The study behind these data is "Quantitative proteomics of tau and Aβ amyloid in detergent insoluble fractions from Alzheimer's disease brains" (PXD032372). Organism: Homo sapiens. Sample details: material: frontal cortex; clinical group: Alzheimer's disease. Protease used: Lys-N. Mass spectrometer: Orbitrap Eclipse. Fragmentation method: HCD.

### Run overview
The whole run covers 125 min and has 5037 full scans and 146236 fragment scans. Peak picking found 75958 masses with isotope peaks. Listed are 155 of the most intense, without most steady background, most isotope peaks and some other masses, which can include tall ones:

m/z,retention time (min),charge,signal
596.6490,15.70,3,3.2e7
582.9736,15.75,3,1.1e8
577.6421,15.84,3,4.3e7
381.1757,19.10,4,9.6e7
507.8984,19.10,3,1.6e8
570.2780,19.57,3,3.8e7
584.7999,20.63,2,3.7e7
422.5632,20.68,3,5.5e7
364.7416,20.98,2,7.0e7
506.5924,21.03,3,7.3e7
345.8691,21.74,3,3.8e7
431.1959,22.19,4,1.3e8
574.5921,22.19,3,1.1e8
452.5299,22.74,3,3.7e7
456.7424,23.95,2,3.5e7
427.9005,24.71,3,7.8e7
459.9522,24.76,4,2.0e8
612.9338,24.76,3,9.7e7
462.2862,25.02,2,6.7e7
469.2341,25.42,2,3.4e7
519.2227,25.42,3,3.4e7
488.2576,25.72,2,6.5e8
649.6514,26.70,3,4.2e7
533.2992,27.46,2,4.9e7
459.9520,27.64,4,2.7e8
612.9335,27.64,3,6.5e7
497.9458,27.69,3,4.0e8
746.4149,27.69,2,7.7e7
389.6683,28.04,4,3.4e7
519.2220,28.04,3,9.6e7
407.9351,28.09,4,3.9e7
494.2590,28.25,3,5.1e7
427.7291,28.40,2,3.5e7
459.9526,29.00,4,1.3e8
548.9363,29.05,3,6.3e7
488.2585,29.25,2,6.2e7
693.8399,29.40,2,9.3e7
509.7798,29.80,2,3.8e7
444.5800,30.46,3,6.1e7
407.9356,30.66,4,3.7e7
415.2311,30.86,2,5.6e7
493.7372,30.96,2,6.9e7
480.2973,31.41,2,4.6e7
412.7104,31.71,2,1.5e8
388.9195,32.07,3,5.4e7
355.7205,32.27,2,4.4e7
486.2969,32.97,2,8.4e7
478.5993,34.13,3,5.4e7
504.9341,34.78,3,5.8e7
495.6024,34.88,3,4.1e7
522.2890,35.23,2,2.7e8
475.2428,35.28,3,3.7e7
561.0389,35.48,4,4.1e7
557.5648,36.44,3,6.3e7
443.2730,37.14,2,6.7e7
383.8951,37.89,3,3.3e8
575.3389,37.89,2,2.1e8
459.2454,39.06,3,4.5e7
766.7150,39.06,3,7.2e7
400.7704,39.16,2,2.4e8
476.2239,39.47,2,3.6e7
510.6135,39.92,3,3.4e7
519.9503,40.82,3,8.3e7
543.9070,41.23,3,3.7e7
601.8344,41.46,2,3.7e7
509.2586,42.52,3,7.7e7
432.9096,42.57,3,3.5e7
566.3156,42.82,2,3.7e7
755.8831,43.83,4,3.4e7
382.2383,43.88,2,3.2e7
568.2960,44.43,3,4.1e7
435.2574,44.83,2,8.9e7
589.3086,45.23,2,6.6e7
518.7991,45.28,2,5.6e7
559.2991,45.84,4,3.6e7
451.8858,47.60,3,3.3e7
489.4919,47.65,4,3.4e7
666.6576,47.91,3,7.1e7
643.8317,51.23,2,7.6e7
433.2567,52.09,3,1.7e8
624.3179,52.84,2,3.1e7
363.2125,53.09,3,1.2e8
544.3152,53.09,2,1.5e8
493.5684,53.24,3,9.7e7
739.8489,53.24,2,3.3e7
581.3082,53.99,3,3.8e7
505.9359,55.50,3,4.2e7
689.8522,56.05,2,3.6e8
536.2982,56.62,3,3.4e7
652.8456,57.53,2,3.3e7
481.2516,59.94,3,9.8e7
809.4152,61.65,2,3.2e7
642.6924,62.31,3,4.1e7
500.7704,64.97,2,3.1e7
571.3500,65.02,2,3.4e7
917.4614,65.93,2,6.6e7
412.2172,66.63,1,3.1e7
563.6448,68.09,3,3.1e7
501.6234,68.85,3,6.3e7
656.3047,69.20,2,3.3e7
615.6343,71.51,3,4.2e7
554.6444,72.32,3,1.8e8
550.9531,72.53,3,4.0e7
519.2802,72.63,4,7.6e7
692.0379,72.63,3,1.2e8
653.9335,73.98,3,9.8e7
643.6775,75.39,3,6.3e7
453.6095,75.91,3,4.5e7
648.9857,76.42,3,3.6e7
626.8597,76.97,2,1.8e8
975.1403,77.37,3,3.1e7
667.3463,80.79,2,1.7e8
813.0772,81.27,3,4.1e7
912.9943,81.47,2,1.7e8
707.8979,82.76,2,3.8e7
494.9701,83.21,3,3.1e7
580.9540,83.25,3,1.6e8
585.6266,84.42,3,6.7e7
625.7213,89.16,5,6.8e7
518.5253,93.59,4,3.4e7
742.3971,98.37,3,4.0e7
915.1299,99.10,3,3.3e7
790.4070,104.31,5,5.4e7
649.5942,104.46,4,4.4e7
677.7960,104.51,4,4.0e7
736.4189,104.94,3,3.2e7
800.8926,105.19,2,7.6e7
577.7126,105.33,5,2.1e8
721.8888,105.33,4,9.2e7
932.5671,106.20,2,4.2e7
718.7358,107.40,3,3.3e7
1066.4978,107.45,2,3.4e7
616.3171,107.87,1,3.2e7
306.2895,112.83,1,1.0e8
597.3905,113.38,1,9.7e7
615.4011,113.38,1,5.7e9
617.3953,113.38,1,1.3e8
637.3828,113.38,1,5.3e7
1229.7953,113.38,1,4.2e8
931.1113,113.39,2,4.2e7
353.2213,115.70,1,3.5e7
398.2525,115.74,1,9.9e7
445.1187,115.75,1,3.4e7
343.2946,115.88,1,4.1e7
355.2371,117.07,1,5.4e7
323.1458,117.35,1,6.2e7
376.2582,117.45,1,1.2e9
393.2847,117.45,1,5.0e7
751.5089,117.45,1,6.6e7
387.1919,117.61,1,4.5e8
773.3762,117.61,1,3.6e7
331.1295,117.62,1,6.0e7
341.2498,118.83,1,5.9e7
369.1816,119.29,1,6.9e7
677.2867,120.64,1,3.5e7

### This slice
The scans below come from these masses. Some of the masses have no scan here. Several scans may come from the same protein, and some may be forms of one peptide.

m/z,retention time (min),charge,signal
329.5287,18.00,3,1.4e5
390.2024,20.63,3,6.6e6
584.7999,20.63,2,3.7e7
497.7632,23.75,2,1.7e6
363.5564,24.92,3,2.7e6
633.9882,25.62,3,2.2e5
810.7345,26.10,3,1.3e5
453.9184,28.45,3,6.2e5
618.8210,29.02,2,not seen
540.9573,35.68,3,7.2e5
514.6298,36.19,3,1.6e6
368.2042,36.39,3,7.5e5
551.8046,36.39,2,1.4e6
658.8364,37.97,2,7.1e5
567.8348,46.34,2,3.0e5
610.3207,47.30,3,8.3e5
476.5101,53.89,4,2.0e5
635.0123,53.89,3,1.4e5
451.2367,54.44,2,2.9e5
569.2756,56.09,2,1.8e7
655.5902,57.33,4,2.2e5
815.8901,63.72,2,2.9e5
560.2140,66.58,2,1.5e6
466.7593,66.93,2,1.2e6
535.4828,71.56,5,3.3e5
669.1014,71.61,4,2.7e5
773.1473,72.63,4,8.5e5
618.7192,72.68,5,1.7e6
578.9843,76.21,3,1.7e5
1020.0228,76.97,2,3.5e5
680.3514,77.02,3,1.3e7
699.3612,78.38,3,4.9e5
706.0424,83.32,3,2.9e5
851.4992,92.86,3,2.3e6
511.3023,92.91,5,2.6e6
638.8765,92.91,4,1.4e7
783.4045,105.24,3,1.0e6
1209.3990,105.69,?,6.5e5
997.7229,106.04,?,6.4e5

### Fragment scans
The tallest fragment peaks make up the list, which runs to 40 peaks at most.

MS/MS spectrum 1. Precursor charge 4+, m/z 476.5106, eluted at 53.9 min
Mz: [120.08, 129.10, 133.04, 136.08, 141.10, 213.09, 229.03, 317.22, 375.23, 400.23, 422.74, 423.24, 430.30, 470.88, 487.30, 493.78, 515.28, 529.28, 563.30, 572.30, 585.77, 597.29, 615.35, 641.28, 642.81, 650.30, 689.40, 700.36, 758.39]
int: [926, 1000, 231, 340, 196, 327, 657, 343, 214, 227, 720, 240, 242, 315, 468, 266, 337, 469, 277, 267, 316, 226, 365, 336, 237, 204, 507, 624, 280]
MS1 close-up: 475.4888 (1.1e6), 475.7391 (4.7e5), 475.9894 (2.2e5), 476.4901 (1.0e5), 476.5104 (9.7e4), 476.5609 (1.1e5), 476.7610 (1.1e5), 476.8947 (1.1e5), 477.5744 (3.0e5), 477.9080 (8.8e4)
Fragment matches:
  317.22 y3 +GLK
  430.30 y4 +I
  689.40 y6 +C[Carbamidomethyl]V
  422.74 b8^2+
  572.30 b11^2+ +PDS
  129.10 y1-H2O
  120.08 imm F
  133.04 imm C(cam)
Potential peptides:
- KGRVFANAPDSAC[Carbamidomethyl]VIGLK: 90%
Protein: ATP-dependent 6-phosphofructokinase, liver type (PFKL, P17858)

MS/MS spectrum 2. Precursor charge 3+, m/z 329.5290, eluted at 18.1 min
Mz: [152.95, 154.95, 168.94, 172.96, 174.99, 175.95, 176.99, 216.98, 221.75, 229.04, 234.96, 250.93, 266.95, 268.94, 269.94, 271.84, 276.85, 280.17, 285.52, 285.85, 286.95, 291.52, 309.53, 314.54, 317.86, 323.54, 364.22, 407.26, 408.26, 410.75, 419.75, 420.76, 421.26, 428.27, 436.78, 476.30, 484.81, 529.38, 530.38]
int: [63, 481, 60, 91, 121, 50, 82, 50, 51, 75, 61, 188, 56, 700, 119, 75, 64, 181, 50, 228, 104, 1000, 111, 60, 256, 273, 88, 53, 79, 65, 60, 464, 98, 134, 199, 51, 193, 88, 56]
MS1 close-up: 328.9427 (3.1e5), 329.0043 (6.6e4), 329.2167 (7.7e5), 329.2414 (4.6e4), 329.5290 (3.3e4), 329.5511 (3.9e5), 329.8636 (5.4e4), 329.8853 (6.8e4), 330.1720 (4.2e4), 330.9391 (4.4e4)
Fragment matches: no assignments
Potential peptides: unknown

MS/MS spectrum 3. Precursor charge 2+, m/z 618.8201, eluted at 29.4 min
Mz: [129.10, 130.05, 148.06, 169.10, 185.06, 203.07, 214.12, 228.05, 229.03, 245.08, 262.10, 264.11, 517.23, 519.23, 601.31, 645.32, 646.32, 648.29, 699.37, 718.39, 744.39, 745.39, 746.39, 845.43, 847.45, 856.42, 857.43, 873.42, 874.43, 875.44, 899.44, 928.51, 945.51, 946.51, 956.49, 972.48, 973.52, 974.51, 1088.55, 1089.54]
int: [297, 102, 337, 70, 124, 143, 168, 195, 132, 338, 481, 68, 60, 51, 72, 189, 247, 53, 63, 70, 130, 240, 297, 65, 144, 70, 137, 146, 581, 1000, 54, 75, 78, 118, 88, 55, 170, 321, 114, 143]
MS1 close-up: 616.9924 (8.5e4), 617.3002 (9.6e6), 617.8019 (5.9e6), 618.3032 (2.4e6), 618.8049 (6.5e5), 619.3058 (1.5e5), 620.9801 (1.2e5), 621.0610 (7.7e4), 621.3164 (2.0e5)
Fragment matches: no assignments
Potential peptides: not identified

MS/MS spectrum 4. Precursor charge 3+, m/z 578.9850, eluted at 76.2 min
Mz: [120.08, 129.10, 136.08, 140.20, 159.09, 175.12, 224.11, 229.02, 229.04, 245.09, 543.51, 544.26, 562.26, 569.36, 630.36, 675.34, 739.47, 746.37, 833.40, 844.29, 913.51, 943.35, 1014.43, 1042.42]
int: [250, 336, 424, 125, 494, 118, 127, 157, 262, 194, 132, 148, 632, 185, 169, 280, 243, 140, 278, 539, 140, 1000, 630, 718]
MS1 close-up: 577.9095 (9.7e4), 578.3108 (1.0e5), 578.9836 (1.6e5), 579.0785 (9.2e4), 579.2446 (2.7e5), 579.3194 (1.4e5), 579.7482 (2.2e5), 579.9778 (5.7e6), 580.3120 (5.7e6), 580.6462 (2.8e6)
Fragment matches:
  562.26 y5
  675.34 y6 +L
  746.37 y7 +A
  833.40 y8 +S
  569.36 b5
  136.08 imm Y
Potential peptides:
- KDIVLVAYSALGSQRD: 90%
Protein: Aldo-keto reductase family 1 member C3 (AKR1C3, P42330) (or a close relative)

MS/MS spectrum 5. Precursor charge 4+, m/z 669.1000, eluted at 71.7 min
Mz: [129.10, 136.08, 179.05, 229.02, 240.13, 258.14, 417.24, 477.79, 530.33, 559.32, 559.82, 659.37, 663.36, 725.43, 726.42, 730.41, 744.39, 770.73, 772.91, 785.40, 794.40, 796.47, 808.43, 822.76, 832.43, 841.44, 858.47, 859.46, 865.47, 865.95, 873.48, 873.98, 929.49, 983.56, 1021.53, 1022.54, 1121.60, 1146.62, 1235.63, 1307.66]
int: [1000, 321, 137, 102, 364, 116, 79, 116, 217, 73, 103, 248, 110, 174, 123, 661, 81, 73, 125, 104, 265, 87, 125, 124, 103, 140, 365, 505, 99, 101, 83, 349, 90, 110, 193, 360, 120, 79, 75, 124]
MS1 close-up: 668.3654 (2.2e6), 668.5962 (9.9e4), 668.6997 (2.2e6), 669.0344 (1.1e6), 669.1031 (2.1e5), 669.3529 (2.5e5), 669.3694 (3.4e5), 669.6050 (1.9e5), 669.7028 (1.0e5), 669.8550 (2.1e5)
Fragment matches:
  730.41 y6
  859.46 y7 +E
  772.91 y13^2+
  808.43 y14^2+ +A
  1022.54 y18^2+
  744.39 b6
  841.44 y7-H2O
  240.13 internal ASV-H2O
  258.14 internal ASV
Potential peptides:
- KDRMVNSNLASVEELKEIDVEVR: 90%
Protein: Pyruvate dehydrogenase E1 component subunit alpha, somatic form, mitochondrial (PDHA1, P08559)

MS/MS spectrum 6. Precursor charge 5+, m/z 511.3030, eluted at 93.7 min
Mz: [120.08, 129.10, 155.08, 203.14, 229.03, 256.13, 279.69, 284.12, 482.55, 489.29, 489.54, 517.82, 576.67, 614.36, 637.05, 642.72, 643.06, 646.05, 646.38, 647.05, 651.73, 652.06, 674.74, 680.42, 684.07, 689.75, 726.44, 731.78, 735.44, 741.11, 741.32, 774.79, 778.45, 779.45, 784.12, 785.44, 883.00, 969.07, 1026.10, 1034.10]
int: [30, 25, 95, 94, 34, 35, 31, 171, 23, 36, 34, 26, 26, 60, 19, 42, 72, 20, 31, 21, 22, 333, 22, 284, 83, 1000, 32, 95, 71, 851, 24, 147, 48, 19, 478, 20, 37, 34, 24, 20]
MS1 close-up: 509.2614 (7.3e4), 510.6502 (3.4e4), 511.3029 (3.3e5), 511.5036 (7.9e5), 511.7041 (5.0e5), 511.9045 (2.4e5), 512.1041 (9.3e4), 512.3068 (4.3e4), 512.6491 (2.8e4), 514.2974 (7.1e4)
Fragment matches:
  203.14 y2 +LA
  576.67 b15^3+
  614.36 b16^3+ +L
  652.06 b17^3+ +L
  689.75 b18^3+ +L
  741.11 b20^3+ +PG
  784.12 b21^3+ +E
  969.07 b17-NH3^2+
  155.08 internal PG
  284.12 internal PGE
Potential peptides:
- KRSTITSREIQTAVRLLLPGELA: 85%
Protein: Histone H2B type 1-D (H2BC5, P58876) (or a close relative)

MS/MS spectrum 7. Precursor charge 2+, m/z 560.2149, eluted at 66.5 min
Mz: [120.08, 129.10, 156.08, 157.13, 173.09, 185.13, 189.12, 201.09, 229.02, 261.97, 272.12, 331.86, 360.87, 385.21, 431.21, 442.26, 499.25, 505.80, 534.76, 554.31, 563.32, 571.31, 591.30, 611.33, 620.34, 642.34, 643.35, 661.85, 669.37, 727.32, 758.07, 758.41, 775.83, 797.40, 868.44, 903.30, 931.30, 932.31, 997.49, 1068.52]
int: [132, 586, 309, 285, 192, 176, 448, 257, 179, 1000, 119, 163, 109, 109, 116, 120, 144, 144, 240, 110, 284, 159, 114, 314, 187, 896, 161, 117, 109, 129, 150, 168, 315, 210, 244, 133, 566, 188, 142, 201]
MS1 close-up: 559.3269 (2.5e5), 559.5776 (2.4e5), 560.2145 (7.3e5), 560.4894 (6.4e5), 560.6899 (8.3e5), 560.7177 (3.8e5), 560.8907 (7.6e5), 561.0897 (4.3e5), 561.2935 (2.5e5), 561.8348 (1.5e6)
Fragment matches: no assignments
Potential peptides: no peptide assigned

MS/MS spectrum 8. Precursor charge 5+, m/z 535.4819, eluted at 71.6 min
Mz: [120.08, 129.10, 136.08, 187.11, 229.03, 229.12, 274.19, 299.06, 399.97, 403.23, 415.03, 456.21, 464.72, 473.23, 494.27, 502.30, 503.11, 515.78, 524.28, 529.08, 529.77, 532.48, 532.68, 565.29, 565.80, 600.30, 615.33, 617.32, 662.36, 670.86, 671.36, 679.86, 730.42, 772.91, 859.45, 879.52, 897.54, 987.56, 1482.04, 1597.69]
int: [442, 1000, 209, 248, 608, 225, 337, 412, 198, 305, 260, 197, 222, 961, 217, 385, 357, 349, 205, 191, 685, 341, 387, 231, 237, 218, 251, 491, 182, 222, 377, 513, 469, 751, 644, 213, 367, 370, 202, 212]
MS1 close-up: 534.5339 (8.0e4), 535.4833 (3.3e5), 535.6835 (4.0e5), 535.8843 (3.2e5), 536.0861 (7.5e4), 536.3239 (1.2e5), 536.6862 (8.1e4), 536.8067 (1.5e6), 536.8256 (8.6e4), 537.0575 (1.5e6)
The same neutral mass as scan 5, in a different charge state and at about the same time. Shared peaks include scan 5's y6, y7 and y13^2+.
Fragment matches:
  274.19 y2 +VR
  403.23 y3 +E
  502.30 y4 +V
  617.32 y5 +D
  730.42 y6 +I
  859.45 y7 +E
  987.56 y8 +K
  494.27 y8^2+
  615.33 y10^2+ +EL
  679.86 y11^2+ +E
  772.91 y13^2+ +SV
  473.23 b8^2+
  529.77 b9^2+ +L
  565.29 b10^2+ +A
  600.30 y5-NH3
  670.86 y11-H2O^2+
  464.72 b8-NH3^2+
  187.11 internal SV
  229.12 internal VE
  565.80 b10^2+ iso1
Potential peptides:
- KDRMVNSNLASVEELKEIDVEVR: 99%
Protein: Pyruvate dehydrogenase E1 component subunit alpha, somatic form, mitochondrial (PDHA1, P08559)

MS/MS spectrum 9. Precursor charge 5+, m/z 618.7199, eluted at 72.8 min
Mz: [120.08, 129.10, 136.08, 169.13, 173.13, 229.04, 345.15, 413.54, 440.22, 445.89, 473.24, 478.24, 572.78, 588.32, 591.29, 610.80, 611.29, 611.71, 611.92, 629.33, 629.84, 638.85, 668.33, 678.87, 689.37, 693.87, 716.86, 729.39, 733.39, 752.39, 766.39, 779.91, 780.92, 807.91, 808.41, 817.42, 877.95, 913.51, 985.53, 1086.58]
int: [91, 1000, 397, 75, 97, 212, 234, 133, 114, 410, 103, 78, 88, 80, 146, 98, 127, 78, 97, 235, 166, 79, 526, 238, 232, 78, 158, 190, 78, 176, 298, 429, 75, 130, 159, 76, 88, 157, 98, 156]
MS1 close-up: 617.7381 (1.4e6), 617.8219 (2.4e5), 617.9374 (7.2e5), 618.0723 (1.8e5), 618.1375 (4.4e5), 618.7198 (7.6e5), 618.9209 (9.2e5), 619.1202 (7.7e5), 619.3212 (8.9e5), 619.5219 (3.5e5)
Fragment matches:
  345.15 y2 +YY
  473.24 y3 +K
  572.78 y9^2+
  629.33 y10^2+ +L
  678.87 y11^2+ +V
  729.39 y12^2+ +T
  779.91 y13^2+ +T
  877.95 y15^2+ +PV
  591.29 b9^2+
  413.54 b10^3+ +G
  668.33 b11^2+ +P
  445.89 b11^3+
  716.86 b12^2+ +P
  478.24 b12^3+
  766.39 b13^2+ +V
  610.80 b10-H2O^2+
  611.29 b10-NH3^2+
  807.91 b14-H2O^2+
  808.41 b14-NH3^2+
  136.08 imm Y
Potential peptides:
- KC[Carbamidomethyl]DLHRLEEGPPVTTVLTREDGLKYY: 90%
Protein: Pyruvate dehydrogenase E1 component subunit alpha, somatic form, mitochondrial (PDHA1, P08559)

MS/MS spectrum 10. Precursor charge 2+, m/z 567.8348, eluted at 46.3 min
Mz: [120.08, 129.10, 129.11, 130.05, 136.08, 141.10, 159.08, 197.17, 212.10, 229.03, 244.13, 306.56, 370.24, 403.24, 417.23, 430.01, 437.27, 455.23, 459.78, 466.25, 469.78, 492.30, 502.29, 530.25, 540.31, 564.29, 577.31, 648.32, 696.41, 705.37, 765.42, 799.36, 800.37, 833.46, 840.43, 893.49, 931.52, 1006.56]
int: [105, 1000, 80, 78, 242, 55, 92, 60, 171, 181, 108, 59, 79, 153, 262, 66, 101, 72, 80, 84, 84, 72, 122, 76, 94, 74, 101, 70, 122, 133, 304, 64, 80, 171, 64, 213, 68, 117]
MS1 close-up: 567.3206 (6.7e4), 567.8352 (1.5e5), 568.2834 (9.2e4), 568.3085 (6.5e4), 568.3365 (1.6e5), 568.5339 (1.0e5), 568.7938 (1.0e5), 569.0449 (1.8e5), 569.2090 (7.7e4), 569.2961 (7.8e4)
Fragment matches:
  540.31 y5
  765.42 y7 +PQ
  893.49 y9 +GA
  1006.56 y10 +L
  370.24 b4
  696.41 b7 +PQT
  833.46 b8 +H
  417.23 b8^2+
  502.29 b10^2+ +LG
  577.31 internal PQTHL
Potential peptides:
- KLGAPQTHLGL: 99%
Protein: EF-hand domain-containing protein D2 (EFHD2, Q96C19) (or a close relative)

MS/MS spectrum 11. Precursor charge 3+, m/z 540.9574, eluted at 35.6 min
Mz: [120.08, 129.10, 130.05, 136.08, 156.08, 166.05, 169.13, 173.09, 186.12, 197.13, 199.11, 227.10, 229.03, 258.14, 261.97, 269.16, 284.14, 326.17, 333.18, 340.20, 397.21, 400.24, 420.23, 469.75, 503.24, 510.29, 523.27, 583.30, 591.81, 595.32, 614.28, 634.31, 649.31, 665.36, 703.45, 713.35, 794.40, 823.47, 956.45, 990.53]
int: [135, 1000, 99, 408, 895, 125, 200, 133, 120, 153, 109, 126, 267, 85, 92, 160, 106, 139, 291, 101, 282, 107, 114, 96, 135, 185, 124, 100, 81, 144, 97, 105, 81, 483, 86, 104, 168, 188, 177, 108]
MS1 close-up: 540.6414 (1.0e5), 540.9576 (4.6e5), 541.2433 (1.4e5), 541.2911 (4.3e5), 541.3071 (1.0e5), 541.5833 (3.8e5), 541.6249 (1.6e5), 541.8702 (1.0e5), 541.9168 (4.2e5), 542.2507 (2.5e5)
Fragment matches:
  156.08 y1 +H
  269.16 y2 +I
  340.20 y3 +A
  665.36 y6 +PEV
  333.18 y6^2+
  794.40 y7 +E
  990.53 y9 +PV
  173.09 b3^2+ +KDT
  591.81 b11^2+
  227.10 b2-NH3
  469.75 b9-H2O^2+
  583.30 b11-NH3^2+
  326.17 internal PVE
  397.21 internal PEVA
  510.29 internal PEVAI
Potential peptides:
- KDTGKTPVEPEVAIH: 99%
Protein: Small ribosomal subunit protein uS10 (RPS20, P60866)

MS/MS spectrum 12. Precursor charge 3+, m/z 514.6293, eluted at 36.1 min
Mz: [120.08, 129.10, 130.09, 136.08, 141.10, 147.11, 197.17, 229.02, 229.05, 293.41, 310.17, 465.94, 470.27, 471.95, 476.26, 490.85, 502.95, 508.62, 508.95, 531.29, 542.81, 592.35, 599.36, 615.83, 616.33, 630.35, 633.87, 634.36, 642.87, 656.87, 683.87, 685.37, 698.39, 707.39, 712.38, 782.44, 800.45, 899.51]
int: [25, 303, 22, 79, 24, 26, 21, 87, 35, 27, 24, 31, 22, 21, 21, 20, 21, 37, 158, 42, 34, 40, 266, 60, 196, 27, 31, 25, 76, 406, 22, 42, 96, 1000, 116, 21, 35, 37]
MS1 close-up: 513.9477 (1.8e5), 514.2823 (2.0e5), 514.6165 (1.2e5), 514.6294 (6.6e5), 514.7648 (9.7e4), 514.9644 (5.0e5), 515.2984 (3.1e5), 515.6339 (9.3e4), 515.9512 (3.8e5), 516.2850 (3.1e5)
Fragment matches:
  531.29 y4
  630.35 y5 +V
  800.45 y7 +GL
  542.81 y9^2+ +QR
  599.36 y10^2+ +I
  656.87 y11^2+ +D
  707.39 y12^2+ +T
  782.44 y7-H2O
  470.27 y8-NH3^2+
  698.39 y12-H2O^2+
  508.62 prec-H2O^3+
  508.95 prec-NH3^3+
Potential peptides:
- KTDIQRGLVLRNE: 99%
Protein: ATP-dependent 6-phosphofructokinase, liver type (PFKL, P17858)

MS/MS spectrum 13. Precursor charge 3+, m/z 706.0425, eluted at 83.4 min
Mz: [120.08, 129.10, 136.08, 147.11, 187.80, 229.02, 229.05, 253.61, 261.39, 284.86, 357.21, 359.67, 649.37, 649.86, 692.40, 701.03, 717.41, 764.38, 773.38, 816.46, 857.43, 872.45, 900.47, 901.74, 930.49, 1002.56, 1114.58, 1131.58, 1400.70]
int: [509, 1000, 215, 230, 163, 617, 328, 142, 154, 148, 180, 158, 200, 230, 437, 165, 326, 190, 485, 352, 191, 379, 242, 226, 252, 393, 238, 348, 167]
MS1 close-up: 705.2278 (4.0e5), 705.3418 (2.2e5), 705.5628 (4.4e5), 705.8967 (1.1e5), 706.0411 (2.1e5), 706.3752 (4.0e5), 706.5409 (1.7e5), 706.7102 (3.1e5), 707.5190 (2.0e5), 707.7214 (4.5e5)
Fragment matches:
  147.11 y1 +K
  717.41 y6
  1002.56 y9 +GEV
  1131.58 y10 +E
  357.21 b3 +KEV
  773.38 b6 +TWE
  872.45 b7 +V
  1114.58 b9 +LE
  129.10 y1-H2O
Potential peptides:
- KEVTWEVLEGEVEKEALK: 90%
Protein: Lupus La protein (SSB, P05455)

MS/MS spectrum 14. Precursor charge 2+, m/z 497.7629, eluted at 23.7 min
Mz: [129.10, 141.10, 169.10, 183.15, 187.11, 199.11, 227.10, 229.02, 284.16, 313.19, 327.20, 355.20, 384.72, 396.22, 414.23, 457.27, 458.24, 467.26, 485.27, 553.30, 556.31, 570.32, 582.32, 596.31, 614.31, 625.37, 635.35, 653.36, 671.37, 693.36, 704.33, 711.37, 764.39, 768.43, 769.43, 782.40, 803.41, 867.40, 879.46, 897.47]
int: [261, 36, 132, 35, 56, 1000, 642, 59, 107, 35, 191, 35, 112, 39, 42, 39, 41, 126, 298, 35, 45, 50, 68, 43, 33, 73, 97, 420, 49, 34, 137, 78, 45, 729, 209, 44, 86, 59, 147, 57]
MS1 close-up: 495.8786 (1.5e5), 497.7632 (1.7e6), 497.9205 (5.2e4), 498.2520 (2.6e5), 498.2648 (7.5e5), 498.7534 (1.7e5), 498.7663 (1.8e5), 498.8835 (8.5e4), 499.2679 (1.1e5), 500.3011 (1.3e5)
Fragment matches:
  187.11 y2 +AP
  284.16 y3 +P
  355.20 y4 +A
  570.32 y6 +KS
  671.37 y7 +T
  384.72 y8^2+ +P
  897.47 y9 +E
  227.10 b2 +PE
  553.30 b5 +PTK
  711.37 b7 +SA
  879.46 b9 +PA
  169.10 y2-H2O
  653.36 y7-H2O
  693.36 b7-H2O
  199.11 a2
  327.20 internal PTK
  414.23 internal PTKS
  485.27 internal PTKSA
  582.32 internal PTKSAP
Potential peptides:
- PEPTKSAPAP: 99%
Protein: Histone H2B type 1-D (H2BC5, P58876)

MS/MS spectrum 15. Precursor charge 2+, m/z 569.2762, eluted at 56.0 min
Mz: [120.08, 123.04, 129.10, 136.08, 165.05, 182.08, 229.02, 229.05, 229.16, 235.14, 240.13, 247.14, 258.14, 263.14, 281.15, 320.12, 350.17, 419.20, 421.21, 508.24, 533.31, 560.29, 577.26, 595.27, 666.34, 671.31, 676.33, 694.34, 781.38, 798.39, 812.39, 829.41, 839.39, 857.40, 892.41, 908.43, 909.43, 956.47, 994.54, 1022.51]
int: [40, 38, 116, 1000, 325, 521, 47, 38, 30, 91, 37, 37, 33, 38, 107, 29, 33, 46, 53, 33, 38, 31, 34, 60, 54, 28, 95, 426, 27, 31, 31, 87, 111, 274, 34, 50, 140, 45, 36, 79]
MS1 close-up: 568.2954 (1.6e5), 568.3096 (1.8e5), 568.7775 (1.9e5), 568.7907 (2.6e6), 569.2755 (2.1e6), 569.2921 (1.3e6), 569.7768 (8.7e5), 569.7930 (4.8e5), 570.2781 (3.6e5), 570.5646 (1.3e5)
Fragment matches:
  182.08 y1 +Y
  281.15 y2 +V
  258.14 b2 +KE
  508.24 b4 +SY
  595.27 b5 +S
  694.34 b6 +V
  857.40 b7 +Y
  956.47 b8 +V
  263.14 y2-H2O
  240.13 b2-H2O
  577.26 b5-H2O
  676.33 b6-H2O
  839.39 b7-H2O
  666.34 a6
  829.41 a7
  350.17 internal YSV
  136.08 imm Y
Potential peptides:
- KESYSVYVY: 98%
Protein: Histone H2B type 1-D (H2BC5, P58876) (or a close relative)

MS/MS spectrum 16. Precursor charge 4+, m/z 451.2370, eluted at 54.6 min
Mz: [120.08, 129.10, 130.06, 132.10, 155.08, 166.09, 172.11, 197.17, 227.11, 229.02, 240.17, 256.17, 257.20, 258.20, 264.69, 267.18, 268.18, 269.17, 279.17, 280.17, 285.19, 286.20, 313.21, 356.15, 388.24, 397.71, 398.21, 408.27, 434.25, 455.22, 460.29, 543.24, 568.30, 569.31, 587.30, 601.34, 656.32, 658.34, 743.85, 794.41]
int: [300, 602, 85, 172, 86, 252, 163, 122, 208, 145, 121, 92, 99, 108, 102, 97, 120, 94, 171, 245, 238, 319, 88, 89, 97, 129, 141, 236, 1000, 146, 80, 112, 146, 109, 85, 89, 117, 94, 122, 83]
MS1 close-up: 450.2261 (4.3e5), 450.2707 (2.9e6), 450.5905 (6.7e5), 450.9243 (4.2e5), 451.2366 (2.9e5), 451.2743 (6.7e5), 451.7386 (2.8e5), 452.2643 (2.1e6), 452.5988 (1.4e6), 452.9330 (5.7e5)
Fragment matches: no assignments
Potential peptides: not identified

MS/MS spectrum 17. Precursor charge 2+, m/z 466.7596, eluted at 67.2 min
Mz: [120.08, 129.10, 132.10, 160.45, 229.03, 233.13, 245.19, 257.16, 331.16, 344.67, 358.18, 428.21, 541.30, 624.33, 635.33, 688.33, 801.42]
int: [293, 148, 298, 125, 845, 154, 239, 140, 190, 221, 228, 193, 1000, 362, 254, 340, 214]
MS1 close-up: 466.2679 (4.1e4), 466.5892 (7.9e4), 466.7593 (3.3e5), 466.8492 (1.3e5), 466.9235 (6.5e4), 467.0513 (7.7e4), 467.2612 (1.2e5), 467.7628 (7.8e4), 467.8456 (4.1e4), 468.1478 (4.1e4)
Fragment matches:
  132.10 y1 +L
  245.19 y2 +L
  331.16 b3 +KSD
  428.21 b4 +P
  541.30 b5 +I
  688.33 b6 +M[Oxidation]
  344.67 b6^2+
  801.42 b7 +L
  624.33 b6-CH4SO
  358.18 internal PIM[Oxidation]
Potential peptides:
- KSDPIM[Oxidation]LL: 98%
Protein: Pyruvate dehydrogenase E1 component subunit alpha, somatic form, mitochondrial (PDHA1, P08559)

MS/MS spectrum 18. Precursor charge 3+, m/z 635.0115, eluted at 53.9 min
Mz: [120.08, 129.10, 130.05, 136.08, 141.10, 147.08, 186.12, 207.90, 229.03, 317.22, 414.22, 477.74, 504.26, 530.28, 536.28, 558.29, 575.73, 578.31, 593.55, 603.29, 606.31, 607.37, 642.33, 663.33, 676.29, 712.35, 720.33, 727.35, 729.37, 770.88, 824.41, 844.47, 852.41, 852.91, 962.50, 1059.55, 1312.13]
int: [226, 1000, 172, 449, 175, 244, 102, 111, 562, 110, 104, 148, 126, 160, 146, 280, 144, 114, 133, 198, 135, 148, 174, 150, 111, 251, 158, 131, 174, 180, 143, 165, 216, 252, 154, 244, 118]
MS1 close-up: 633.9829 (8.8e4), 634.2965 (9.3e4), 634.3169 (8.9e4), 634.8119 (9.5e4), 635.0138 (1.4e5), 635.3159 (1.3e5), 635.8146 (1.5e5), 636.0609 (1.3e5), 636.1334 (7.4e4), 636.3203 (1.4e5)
Fragment matches:
  317.22 y3 +GLK
  962.50 y9
  1059.55 y10 +P
  530.28 y10^2+
  186.12 b2 +KG
  844.47 b8
  129.10 y1-H2O
  414.22 b8-NH3^2+
  120.08 imm F
Potential peptides:
- KGRVFANAPDSAC[Carbamidomethyl]VIGLK: 60%
Protein: ATP-dependent 6-phosphofructokinase, liver type (PFKL, P17858), if the peptide is right

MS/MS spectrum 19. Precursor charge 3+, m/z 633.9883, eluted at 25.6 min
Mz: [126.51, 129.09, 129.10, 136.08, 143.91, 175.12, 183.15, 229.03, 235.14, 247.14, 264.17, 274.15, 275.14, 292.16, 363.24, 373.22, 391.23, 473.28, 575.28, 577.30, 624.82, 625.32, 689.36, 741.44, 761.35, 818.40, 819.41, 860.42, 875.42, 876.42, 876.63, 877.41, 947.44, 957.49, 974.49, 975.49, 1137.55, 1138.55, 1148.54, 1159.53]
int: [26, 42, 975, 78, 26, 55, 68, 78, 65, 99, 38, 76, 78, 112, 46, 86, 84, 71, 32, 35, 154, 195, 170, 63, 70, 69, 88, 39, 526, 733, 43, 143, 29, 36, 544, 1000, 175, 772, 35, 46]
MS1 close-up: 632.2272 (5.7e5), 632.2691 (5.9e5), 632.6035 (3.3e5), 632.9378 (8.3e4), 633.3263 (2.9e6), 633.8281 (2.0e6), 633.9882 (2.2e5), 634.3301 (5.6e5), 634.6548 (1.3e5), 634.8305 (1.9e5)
Fragment matches:
  575.28 y5
  761.35 y7 +DA
  860.42 y8 +V
  947.44 y9 +S
  1159.53 y11 +PD
  741.44 b7
  877.41 y17-H2O^2+
Potential peptides:
- KRAVASQPDSVDAAERAE: 90%
Protein: 4'-phosphopantetheine phosphatase (PANK4, Q9NVE7)
Likely interfering peptide: KYVGESEANIR (2+, m/z 633.33): y1 175.12, b2 292.16, b3 391.23, y4 473.28, b5 577.30, y6 689.36, y7 818.40, y8 875.42, y9 974.49, y10 1137.55

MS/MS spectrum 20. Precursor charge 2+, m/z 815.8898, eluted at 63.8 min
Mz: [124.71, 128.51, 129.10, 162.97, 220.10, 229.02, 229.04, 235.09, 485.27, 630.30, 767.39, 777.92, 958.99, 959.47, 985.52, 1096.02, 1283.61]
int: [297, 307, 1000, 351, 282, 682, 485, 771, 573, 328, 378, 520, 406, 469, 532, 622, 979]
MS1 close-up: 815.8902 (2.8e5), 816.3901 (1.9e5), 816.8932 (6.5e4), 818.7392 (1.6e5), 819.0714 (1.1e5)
Fragment matches:
  235.09 y2 +TD
  485.27 b4
  767.39 b7 +PNA
  1283.61 b12
Potential peptides:
- KQDLPNAMNAAEITD: 90%
Protein: ADP-ribosylation factor 1 (ARF1, P84077) (or a close relative)

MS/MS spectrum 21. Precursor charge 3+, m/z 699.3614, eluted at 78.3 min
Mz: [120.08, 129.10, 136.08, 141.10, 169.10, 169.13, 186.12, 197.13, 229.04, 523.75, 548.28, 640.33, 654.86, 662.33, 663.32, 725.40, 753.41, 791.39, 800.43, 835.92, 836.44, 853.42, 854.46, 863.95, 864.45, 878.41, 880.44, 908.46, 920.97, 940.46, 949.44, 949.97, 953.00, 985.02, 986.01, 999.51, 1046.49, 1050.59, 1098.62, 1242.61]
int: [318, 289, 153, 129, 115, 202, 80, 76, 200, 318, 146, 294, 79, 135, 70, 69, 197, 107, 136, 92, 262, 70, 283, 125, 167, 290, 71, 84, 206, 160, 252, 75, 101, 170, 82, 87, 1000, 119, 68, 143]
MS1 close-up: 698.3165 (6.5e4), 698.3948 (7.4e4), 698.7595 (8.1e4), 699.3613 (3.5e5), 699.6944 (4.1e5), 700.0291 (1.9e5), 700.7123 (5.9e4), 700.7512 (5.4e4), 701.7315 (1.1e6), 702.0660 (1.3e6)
Fragment matches:
  548.28 y4
  662.33 y5 +N
  878.41 y7 +SE
  949.44 y8 +A
  1046.49 y9 +P
  523.75 y9^2+
  1242.61 y11 +PV
  186.12 b1 +[Carbamidomethyl]-K
  640.33 b5
  753.41 b6 +L
  854.46 b7 +T
  1050.59 b9 +PV
  663.32 y12-H2O^2+
  836.44 b7-H2O
  141.10 internal PA-CO
  169.10 internal PA
  169.13 internal PV-CO
  197.13 internal PV
  120.08 imm F
Potential peptides:
- [Carbamidomethyl]-KEDPLLTPVPASENPFRE: 40%
- K[Carbamidomethyl]EDPLLTPVPASENPFRE: 35%
- KED[Carbamidomethyl]PLLTPVPASENPFRE: 10%
- KE[Carbamidomethyl]DPLLTPVPASENPFRE: 5%
The fragments leave the site open.
Protein: Guanine nucleotide-binding protein G(I)/G(S)/G(O) subunit gamma-2 (GNG2, P59768)

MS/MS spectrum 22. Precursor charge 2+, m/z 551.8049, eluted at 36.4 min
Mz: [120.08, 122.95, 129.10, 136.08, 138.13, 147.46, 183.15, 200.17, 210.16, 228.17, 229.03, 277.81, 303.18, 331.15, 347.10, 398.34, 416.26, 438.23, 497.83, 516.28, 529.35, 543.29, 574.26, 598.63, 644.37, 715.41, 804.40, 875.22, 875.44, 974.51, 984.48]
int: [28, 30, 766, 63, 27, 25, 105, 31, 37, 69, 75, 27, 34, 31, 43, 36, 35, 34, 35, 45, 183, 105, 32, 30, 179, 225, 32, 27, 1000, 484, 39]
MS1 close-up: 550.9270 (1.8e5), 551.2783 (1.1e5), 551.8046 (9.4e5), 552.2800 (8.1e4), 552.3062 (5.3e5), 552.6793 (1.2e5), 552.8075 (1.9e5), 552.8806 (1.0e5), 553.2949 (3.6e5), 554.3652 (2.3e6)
Fragment matches:
  303.18 y3 +RGA
  416.26 y4 +I
  529.35 y5 +L
  644.37 y6 +D
  715.41 y7 +A
  875.44 y8 +C[Carbamidomethyl]
  438.23 y8^2+
  974.51 y9 +V
  228.17 b2 +KV
  574.26 b5 +C[Carbamidomethyl]AD
  210.16 b2-H2O
  200.17 a2
  543.29 prec-NH3^2+
  347.10 internal C[Carbamidomethyl]AD
Potential peptides:
- KVC[Carbamidomethyl]ADLIRGA: 99%
Protein: Small ribosomal subunit protein uS10 (RPS20, P60866)

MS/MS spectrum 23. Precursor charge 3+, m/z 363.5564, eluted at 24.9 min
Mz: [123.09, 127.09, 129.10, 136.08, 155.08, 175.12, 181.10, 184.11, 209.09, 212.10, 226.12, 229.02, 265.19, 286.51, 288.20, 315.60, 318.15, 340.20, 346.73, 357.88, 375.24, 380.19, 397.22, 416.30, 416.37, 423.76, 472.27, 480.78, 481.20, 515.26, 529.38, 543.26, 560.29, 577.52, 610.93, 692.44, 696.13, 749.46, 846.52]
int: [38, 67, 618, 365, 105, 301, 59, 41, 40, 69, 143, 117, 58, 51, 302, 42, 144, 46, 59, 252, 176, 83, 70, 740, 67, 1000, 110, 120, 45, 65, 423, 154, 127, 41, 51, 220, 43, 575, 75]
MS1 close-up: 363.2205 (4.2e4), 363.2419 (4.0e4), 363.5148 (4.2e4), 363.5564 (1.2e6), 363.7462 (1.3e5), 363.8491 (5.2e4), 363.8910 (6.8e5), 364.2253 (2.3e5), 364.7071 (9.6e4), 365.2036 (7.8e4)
Fragment matches:
  175.12 y1 +R
  288.20 y2 +L
  416.30 y3 +K
  529.38 y4 +I
  265.19 y4^2+
  692.44 y5 +Y
  346.73 y5^2+
  749.46 y6 +G
  375.24 y6^2+
  846.52 y7 +P
  423.76 y7^2+
  480.78 y8^2+ +N
  340.20 b3 +KNP
  397.22 b4 +G
  560.29 b5 +Y
  472.27 y8-NH3^2+
  226.12 b2-NH3
  380.19 b4-NH3
  543.26 b5-NH3
  357.88 prec-NH3^3+
  127.09 internal PG-CO
  155.08 internal PG
  212.10 internal NP
  318.15 internal PGY
  136.08 imm Y
Potential peptides:
- KNPGYIKLR: 99%
Protein: Prohibitin-2 (PHB2, Q99623)

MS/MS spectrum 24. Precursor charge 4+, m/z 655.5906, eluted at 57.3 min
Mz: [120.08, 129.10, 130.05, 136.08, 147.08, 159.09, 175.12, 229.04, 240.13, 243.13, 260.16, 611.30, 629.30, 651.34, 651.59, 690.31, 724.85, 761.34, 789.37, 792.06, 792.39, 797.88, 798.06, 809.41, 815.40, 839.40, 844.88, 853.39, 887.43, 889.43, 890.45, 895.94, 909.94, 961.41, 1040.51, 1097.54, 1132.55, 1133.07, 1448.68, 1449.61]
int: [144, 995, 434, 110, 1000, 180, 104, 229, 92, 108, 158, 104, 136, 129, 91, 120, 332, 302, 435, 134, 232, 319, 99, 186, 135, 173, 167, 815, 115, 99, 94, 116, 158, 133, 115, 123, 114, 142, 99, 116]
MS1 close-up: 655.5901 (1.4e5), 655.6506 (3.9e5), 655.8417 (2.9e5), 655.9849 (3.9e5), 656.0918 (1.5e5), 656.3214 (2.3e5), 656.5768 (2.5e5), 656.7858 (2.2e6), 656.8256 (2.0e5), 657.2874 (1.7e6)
Fragment matches:
  175.12 y1 +R
  690.31 y5
  761.34 y6 +A
  889.43 y7 +K
  890.45 y14^2+
  1040.51 y17^2+ +NVS
  1132.55 y19^2+ +AI
  798.06 y20^3+ +Q
  809.41 b14^2+
  651.34 prec-NH3^4+
  120.08 imm F
  651.59 prec-NH3^4+ iso1
Potential peptides:
- KVQAINVSSRFEEEIKAEQEER: 90%
Protein: EF-hand domain-containing protein D2 (EFHD2, Q96C19)

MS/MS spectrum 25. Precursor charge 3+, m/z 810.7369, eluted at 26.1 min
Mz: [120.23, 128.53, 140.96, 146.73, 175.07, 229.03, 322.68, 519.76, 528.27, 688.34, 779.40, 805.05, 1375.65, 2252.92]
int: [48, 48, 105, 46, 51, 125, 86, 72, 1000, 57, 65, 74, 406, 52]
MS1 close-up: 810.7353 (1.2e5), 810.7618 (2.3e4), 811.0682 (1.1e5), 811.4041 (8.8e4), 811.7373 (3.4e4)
Fragment matches:
  322.68 y7^2+
  528.27 y12^2+
  1375.65 b12
  688.34 b12^2+
  519.76 y12-NH3^2+
  805.05 prec-NH3^3+
Potential peptides:
- KLGRC[Carbamidomethyl]ESQSTLDPGAGEARAGGGR: 60%
Protein: Neuronal pentraxin-1 (NPTX1, Q15818), if the peptide is right

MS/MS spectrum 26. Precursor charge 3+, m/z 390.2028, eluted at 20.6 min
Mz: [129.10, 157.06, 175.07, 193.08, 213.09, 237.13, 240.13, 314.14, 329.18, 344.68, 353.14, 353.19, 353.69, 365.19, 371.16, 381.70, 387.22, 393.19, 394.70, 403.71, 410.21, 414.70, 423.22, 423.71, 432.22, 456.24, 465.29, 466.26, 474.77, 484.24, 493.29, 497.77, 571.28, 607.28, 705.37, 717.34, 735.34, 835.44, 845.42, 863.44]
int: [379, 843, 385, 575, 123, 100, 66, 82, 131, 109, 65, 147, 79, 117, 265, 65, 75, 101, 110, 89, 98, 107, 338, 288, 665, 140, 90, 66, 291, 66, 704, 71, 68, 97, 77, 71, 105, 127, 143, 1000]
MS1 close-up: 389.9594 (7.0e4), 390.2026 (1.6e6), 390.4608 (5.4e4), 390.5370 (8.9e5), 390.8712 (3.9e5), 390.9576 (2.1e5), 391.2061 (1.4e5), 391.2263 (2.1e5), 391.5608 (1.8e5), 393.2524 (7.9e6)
Fragment matches:
  193.08 y2 +SS
  493.29 b4
  705.37 b6 +PD
  353.19 b6^2+
  403.71 b7^2+ +T
  863.44 b8 +G
  432.22 b8^2+
  175.07 y2-H2O
  240.13 b2-NH3
  344.68 b6-NH3^2+
  394.70 b7-H2O^2+
  845.42 b8-H2O
  423.22 b8-H2O^2+
  423.71 b8-NH3^2+
  465.29 a4
  835.44 a8
  213.09 internal PD
  237.13 internal VH
  314.14 internal PDT
  365.19 internal QVH
  371.16 internal PDTG
  484.24 internal PDTGI
  571.28 internal PDTGIS
Potential peptides:
- KQVHPDTGISS: 99%
Protein: Histone H2B type 1-D (H2BC5, P58876) (or a close relative)

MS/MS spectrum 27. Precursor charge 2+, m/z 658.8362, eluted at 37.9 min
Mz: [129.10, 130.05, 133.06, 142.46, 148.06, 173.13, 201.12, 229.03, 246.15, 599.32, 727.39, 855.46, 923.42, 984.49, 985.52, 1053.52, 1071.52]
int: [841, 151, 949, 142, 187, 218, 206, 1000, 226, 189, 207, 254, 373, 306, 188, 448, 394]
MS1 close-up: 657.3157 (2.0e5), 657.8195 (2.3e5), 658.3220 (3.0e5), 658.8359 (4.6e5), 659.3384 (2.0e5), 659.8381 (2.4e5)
Fragment matches:
  133.06 y1 +N
  246.15 y2 +L
  727.39 b6
  855.46 b7 +Q
  984.49 b8 +E
  1071.52 b9 +S
  1053.52 b9-H2O
  173.13 internal SL-CO
  201.12 internal SL
Potential peptides:
- KIIEDQQESLN: 99%
Protein: Lupus La protein (SSB, P05455)

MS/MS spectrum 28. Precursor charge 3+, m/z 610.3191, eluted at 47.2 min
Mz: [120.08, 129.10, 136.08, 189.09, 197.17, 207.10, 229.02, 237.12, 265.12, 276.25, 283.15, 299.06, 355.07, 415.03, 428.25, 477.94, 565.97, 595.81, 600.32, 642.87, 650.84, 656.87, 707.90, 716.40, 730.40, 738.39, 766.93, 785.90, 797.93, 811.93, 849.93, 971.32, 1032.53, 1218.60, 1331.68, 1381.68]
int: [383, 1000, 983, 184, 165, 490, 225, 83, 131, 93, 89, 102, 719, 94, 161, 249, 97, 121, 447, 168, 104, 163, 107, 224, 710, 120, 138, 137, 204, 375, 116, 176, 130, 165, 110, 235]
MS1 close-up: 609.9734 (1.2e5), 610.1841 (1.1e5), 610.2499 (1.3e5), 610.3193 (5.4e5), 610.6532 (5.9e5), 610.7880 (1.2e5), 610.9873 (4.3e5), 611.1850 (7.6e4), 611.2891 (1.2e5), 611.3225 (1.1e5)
Fragment matches:
  207.10 y2 +TS
  428.25 b4
  600.32 b11^2+
  656.87 b12^2+ +I
  730.40 b13^2+ +F
  811.93 b14^2+ +Y
  189.09 y2-H2O
  265.12 internal YT
  120.08 imm F
  136.08 imm Y
Potential peptides:
- KIADGSVKREDIFYTS: 90%
Protein: Aldo-keto reductase family 1 member C3 (AKR1C3, P42330) (or a close relative)

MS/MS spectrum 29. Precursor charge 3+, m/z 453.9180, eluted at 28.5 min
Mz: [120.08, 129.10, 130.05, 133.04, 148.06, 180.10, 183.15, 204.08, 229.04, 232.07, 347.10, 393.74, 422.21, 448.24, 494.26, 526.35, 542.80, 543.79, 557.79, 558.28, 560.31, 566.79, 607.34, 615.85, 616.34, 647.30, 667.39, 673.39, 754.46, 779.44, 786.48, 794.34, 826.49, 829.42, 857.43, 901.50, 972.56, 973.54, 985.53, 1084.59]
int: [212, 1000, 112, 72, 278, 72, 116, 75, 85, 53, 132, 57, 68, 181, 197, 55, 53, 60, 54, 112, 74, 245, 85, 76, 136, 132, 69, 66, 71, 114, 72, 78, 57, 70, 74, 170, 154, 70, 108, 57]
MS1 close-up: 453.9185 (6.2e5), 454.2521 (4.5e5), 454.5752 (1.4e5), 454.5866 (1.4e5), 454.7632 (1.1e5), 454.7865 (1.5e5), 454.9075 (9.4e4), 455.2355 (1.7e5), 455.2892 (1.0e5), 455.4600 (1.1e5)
Compared with scan 22, the neutral mass is about 257.14 Da heavier. Moved by the same mass: scan 22's y3 to 560.31 (y5 here), y4 to 673.39 (y6 here), y5 to 786.48 (y7 here), y6 to 901.50 (y8 here), y7 to 972.56 (y9 here).
Fragment matches:
  148.06 y1 +E
  560.31 y5
  673.39 y6 +I
  786.48 y7 +L
  393.74 y7^2+
  901.50 y8 +D
  972.56 y9 +A
  566.79 y10^2+ +C[Carbamidomethyl]
  616.34 y11^2+ +V
  1084.59 b10
  542.80 b10^2+
  130.05 y1-H2O
  557.79 y10-H2O^2+
  558.28 y10-NH3^2+
  448.24 prec-NH3^3+
  347.10 internal C[Carbamidomethyl]AD
  133.04 imm C(cam)
Potential peptides:
- KVC[Carbamidomethyl]ADLIRGAKE: 99%
Protein: Small ribosomal subunit protein uS10 (RPS20, P60866)

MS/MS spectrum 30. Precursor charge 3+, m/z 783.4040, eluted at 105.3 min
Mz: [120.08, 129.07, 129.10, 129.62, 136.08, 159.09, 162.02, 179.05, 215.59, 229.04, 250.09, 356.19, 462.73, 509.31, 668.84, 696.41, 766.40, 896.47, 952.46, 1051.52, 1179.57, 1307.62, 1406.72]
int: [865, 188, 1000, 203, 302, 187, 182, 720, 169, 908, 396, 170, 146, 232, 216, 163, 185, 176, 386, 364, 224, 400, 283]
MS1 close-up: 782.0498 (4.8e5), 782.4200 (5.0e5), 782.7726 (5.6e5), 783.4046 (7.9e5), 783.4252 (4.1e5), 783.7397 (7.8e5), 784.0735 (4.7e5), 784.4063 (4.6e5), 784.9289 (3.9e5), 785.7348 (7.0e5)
Fragment matches:
  179.05 y1 +C[Carbamidomethyl]
  250.09 y2 +A
  952.46 b9
  1051.52 b10 +V
  1179.57 b12 +GA
  1307.62 b13 +Q
  1406.72 b14 +V
  129.07 internal GA
  356.19 internal VGAQ
  509.31 internal PLGAGI
  120.08 imm F
  136.08 imm Y
Potential peptides:
- KNFYGGN[Deamidated]GIVGAQVPLGAGIALAC[Carbamidomethyl]: 75%
- KN[Deamidated]FYGGNGIVGAQVPLGAGIALAC[Carbamidomethyl]: 10%
The fragments leave the site open.
Protein: Pyruvate dehydrogenase E1 component subunit alpha, somatic form, mitochondrial (PDHA1, P08559)

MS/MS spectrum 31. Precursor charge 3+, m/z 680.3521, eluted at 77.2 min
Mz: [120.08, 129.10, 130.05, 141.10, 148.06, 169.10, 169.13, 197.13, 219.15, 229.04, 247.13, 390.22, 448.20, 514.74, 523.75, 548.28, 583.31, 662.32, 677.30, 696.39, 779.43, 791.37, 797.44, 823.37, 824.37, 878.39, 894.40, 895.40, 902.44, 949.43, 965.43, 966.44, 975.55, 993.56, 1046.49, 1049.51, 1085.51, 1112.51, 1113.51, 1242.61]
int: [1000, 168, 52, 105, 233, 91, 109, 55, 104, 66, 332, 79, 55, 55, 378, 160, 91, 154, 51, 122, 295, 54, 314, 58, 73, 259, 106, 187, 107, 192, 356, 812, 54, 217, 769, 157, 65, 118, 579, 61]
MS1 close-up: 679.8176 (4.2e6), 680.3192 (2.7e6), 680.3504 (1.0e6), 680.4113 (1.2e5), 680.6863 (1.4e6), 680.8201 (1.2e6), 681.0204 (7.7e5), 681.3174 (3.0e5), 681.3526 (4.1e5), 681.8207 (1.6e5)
Fragment matches:
  148.06 y1 +E
  548.28 y4 +PFR
  662.32 y5 +N
  791.37 y6 +E
  878.39 y7 +S
  949.43 y8 +A
  1046.49 y9 +P
  523.75 y9^2+
  1242.61 y11 +PV
  583.31 b5
  696.39 b6 +L
  797.44 b7 +T
  993.56 b9 +PV
  130.05 y1-H2O
  514.74 y9-H2O^2+
  779.43 b7-H2O
  390.22 b7-H2O^2+
  975.55 b9-H2O
  141.10 internal PA-CO
  169.10 internal PA
  169.13 internal PV-CO
  197.13 internal PV
  120.08 imm F
Potential peptides:
- KEDPLLTPVPASENPFRE: 99%
Protein: Guanine nucleotide-binding protein G(I)/G(S)/G(O) subunit gamma-2 (GNG2, P59768)

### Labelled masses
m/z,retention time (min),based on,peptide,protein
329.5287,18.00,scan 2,unassigned,-
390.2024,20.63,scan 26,KQVHPDTGISS,H2BC5 (or a close relative)
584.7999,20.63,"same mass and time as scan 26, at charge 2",KQVHPDTGISS,H2BC5 (or a close relative)
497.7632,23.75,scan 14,PEPTKSAPAP,H2BC5
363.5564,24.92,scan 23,KNPGYIKLR,PHB2
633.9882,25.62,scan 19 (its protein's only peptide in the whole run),KRAVASQPDSVDAAERAE,PANK4 (rests on one peptide)
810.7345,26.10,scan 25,KLGRC[Carbamidomethyl]ESQSTLDPGAGEARAGGGR (uncertain),"NPTX1, if the peptide is right"
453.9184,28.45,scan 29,KVC[Carbamidomethyl]ADLIRGAKE,RPS20
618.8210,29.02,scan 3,unassigned,-
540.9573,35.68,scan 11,KDTGKTPVEPEVAIH,RPS20
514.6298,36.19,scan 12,KTDIQRGLVLRNE,PFKL
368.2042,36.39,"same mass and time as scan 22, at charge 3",KVC[Carbamidomethyl]ADLIRGA,RPS20
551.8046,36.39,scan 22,KVC[Carbamidomethyl]ADLIRGA,RPS20
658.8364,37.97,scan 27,KIIEDQQESLN,SSB
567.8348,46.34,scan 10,KLGAPQTHLGL,EFHD2 (or a close relative)
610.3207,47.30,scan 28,KIADGSVKREDIFYTS,AKR1C3 (or a close relative)
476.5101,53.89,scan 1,KGRVFANAPDSAC[Carbamidomethyl]VIGLK,PFKL
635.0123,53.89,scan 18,KGRVFANAPDSAC[Carbamidomethyl]VIGLK (uncertain),"PFKL, if the peptide is right"
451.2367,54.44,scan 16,unassigned,-
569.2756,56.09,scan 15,KESYSVYVY,H2BC5 (or a close relative)
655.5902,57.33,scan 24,KVQAINVSSRFEEEIKAEQEER,EFHD2
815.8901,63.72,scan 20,KQDLPNAMNAAEITD,ARF1 (or a close relative)
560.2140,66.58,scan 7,unassigned,-
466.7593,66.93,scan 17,KSDPIM[Oxidation]LL,PDHA1
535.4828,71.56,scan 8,KDRMVNSNLASVEELKEIDVEVR,PDHA1
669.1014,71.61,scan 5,KDRMVNSNLASVEELKEIDVEVR,PDHA1
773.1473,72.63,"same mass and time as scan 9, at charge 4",KC[Carbamidomethyl]DLHRLEEGPPVTTVLTREDGLKYY,PDHA1
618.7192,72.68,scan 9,KC[Carbamidomethyl]DLHRLEEGPPVTTVLTREDGLKYY,PDHA1
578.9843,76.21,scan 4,KDIVLVAYSALGSQRD,AKR1C3 (or a close relative)
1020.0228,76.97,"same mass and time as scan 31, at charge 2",KEDPLLTPVPASENPFRE,GNG2
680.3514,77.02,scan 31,KEDPLLTPVPASENPFRE,GNG2
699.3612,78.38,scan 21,[Carbamidomethyl]-KEDPLLTPVPASENPFRE (site uncertain),GNG2
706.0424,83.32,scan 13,KEVTWEVLEGEVEKEALK,SSB
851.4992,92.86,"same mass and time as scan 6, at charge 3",KRSTITSREIQTAVRLLLPGELA,H2BC5 (or a close relative)
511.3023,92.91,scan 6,KRSTITSREIQTAVRLLLPGELA,H2BC5 (or a close relative)
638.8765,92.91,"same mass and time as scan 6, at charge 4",KRSTITSREIQTAVRLLLPGELA,H2BC5 (or a close relative)
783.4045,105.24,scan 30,KNFYGGN[Deamidated]GIVGAQVPLGAGIALAC[Carbamidomethyl] (site uncertain),PDHA1
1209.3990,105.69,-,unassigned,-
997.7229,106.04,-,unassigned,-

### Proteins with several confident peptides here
- Scans 1 and 12: 2 peptides of ATP-dependent 6-phosphofructokinase, liver type (PFKL, P17858). These scans cover residues 616-628 and 696-713 of its 780 residues. Scan 18 may belong here too.
- Scans 4 and 28: 2 peptides of Aldo-keto reductase family 1 member C3 (AKR1C3, P42330). These scans cover residues 68-83 and 209-224 of its 323 residues. Each could also come from a close relative.
- Scans 5, 8, 9, 17 and 30: 4 peptides of Pyruvate dehydrogenase E1 component subunit alpha, somatic form, mitochondrial (PDHA1, P08559). These scans cover residues 40-65, 158-181 and 313-343 of its 390 residues.
- Scans 6, 14, 15 and 26: 4 peptides of Histone H2B type 1-D (H2BC5, P58876). These scans cover residues 2-11, 35-43, 47-57 and 86-108 of its 126 residues. 3 of the peptides could also come from a close relative.
- Scans 10 and 24: 2 peptides of EF-hand domain-containing protein D2 (EFHD2, Q96C19). These scans cover residues 123-133 and 197-218 of its 240 residues. 1 of the peptides could also come from a close relative.
- Scans 11, 22 and 29: 3 peptides of Small ribosomal subunit protein uS10 (RPS20, P60866). These scans cover residues 4-18 and 34-45 of its 119 residues.
- Scans 13 and 27: 2 peptides of Lupus La protein (SSB, P05455). These scans cover residues 299-327 of its 408 residues.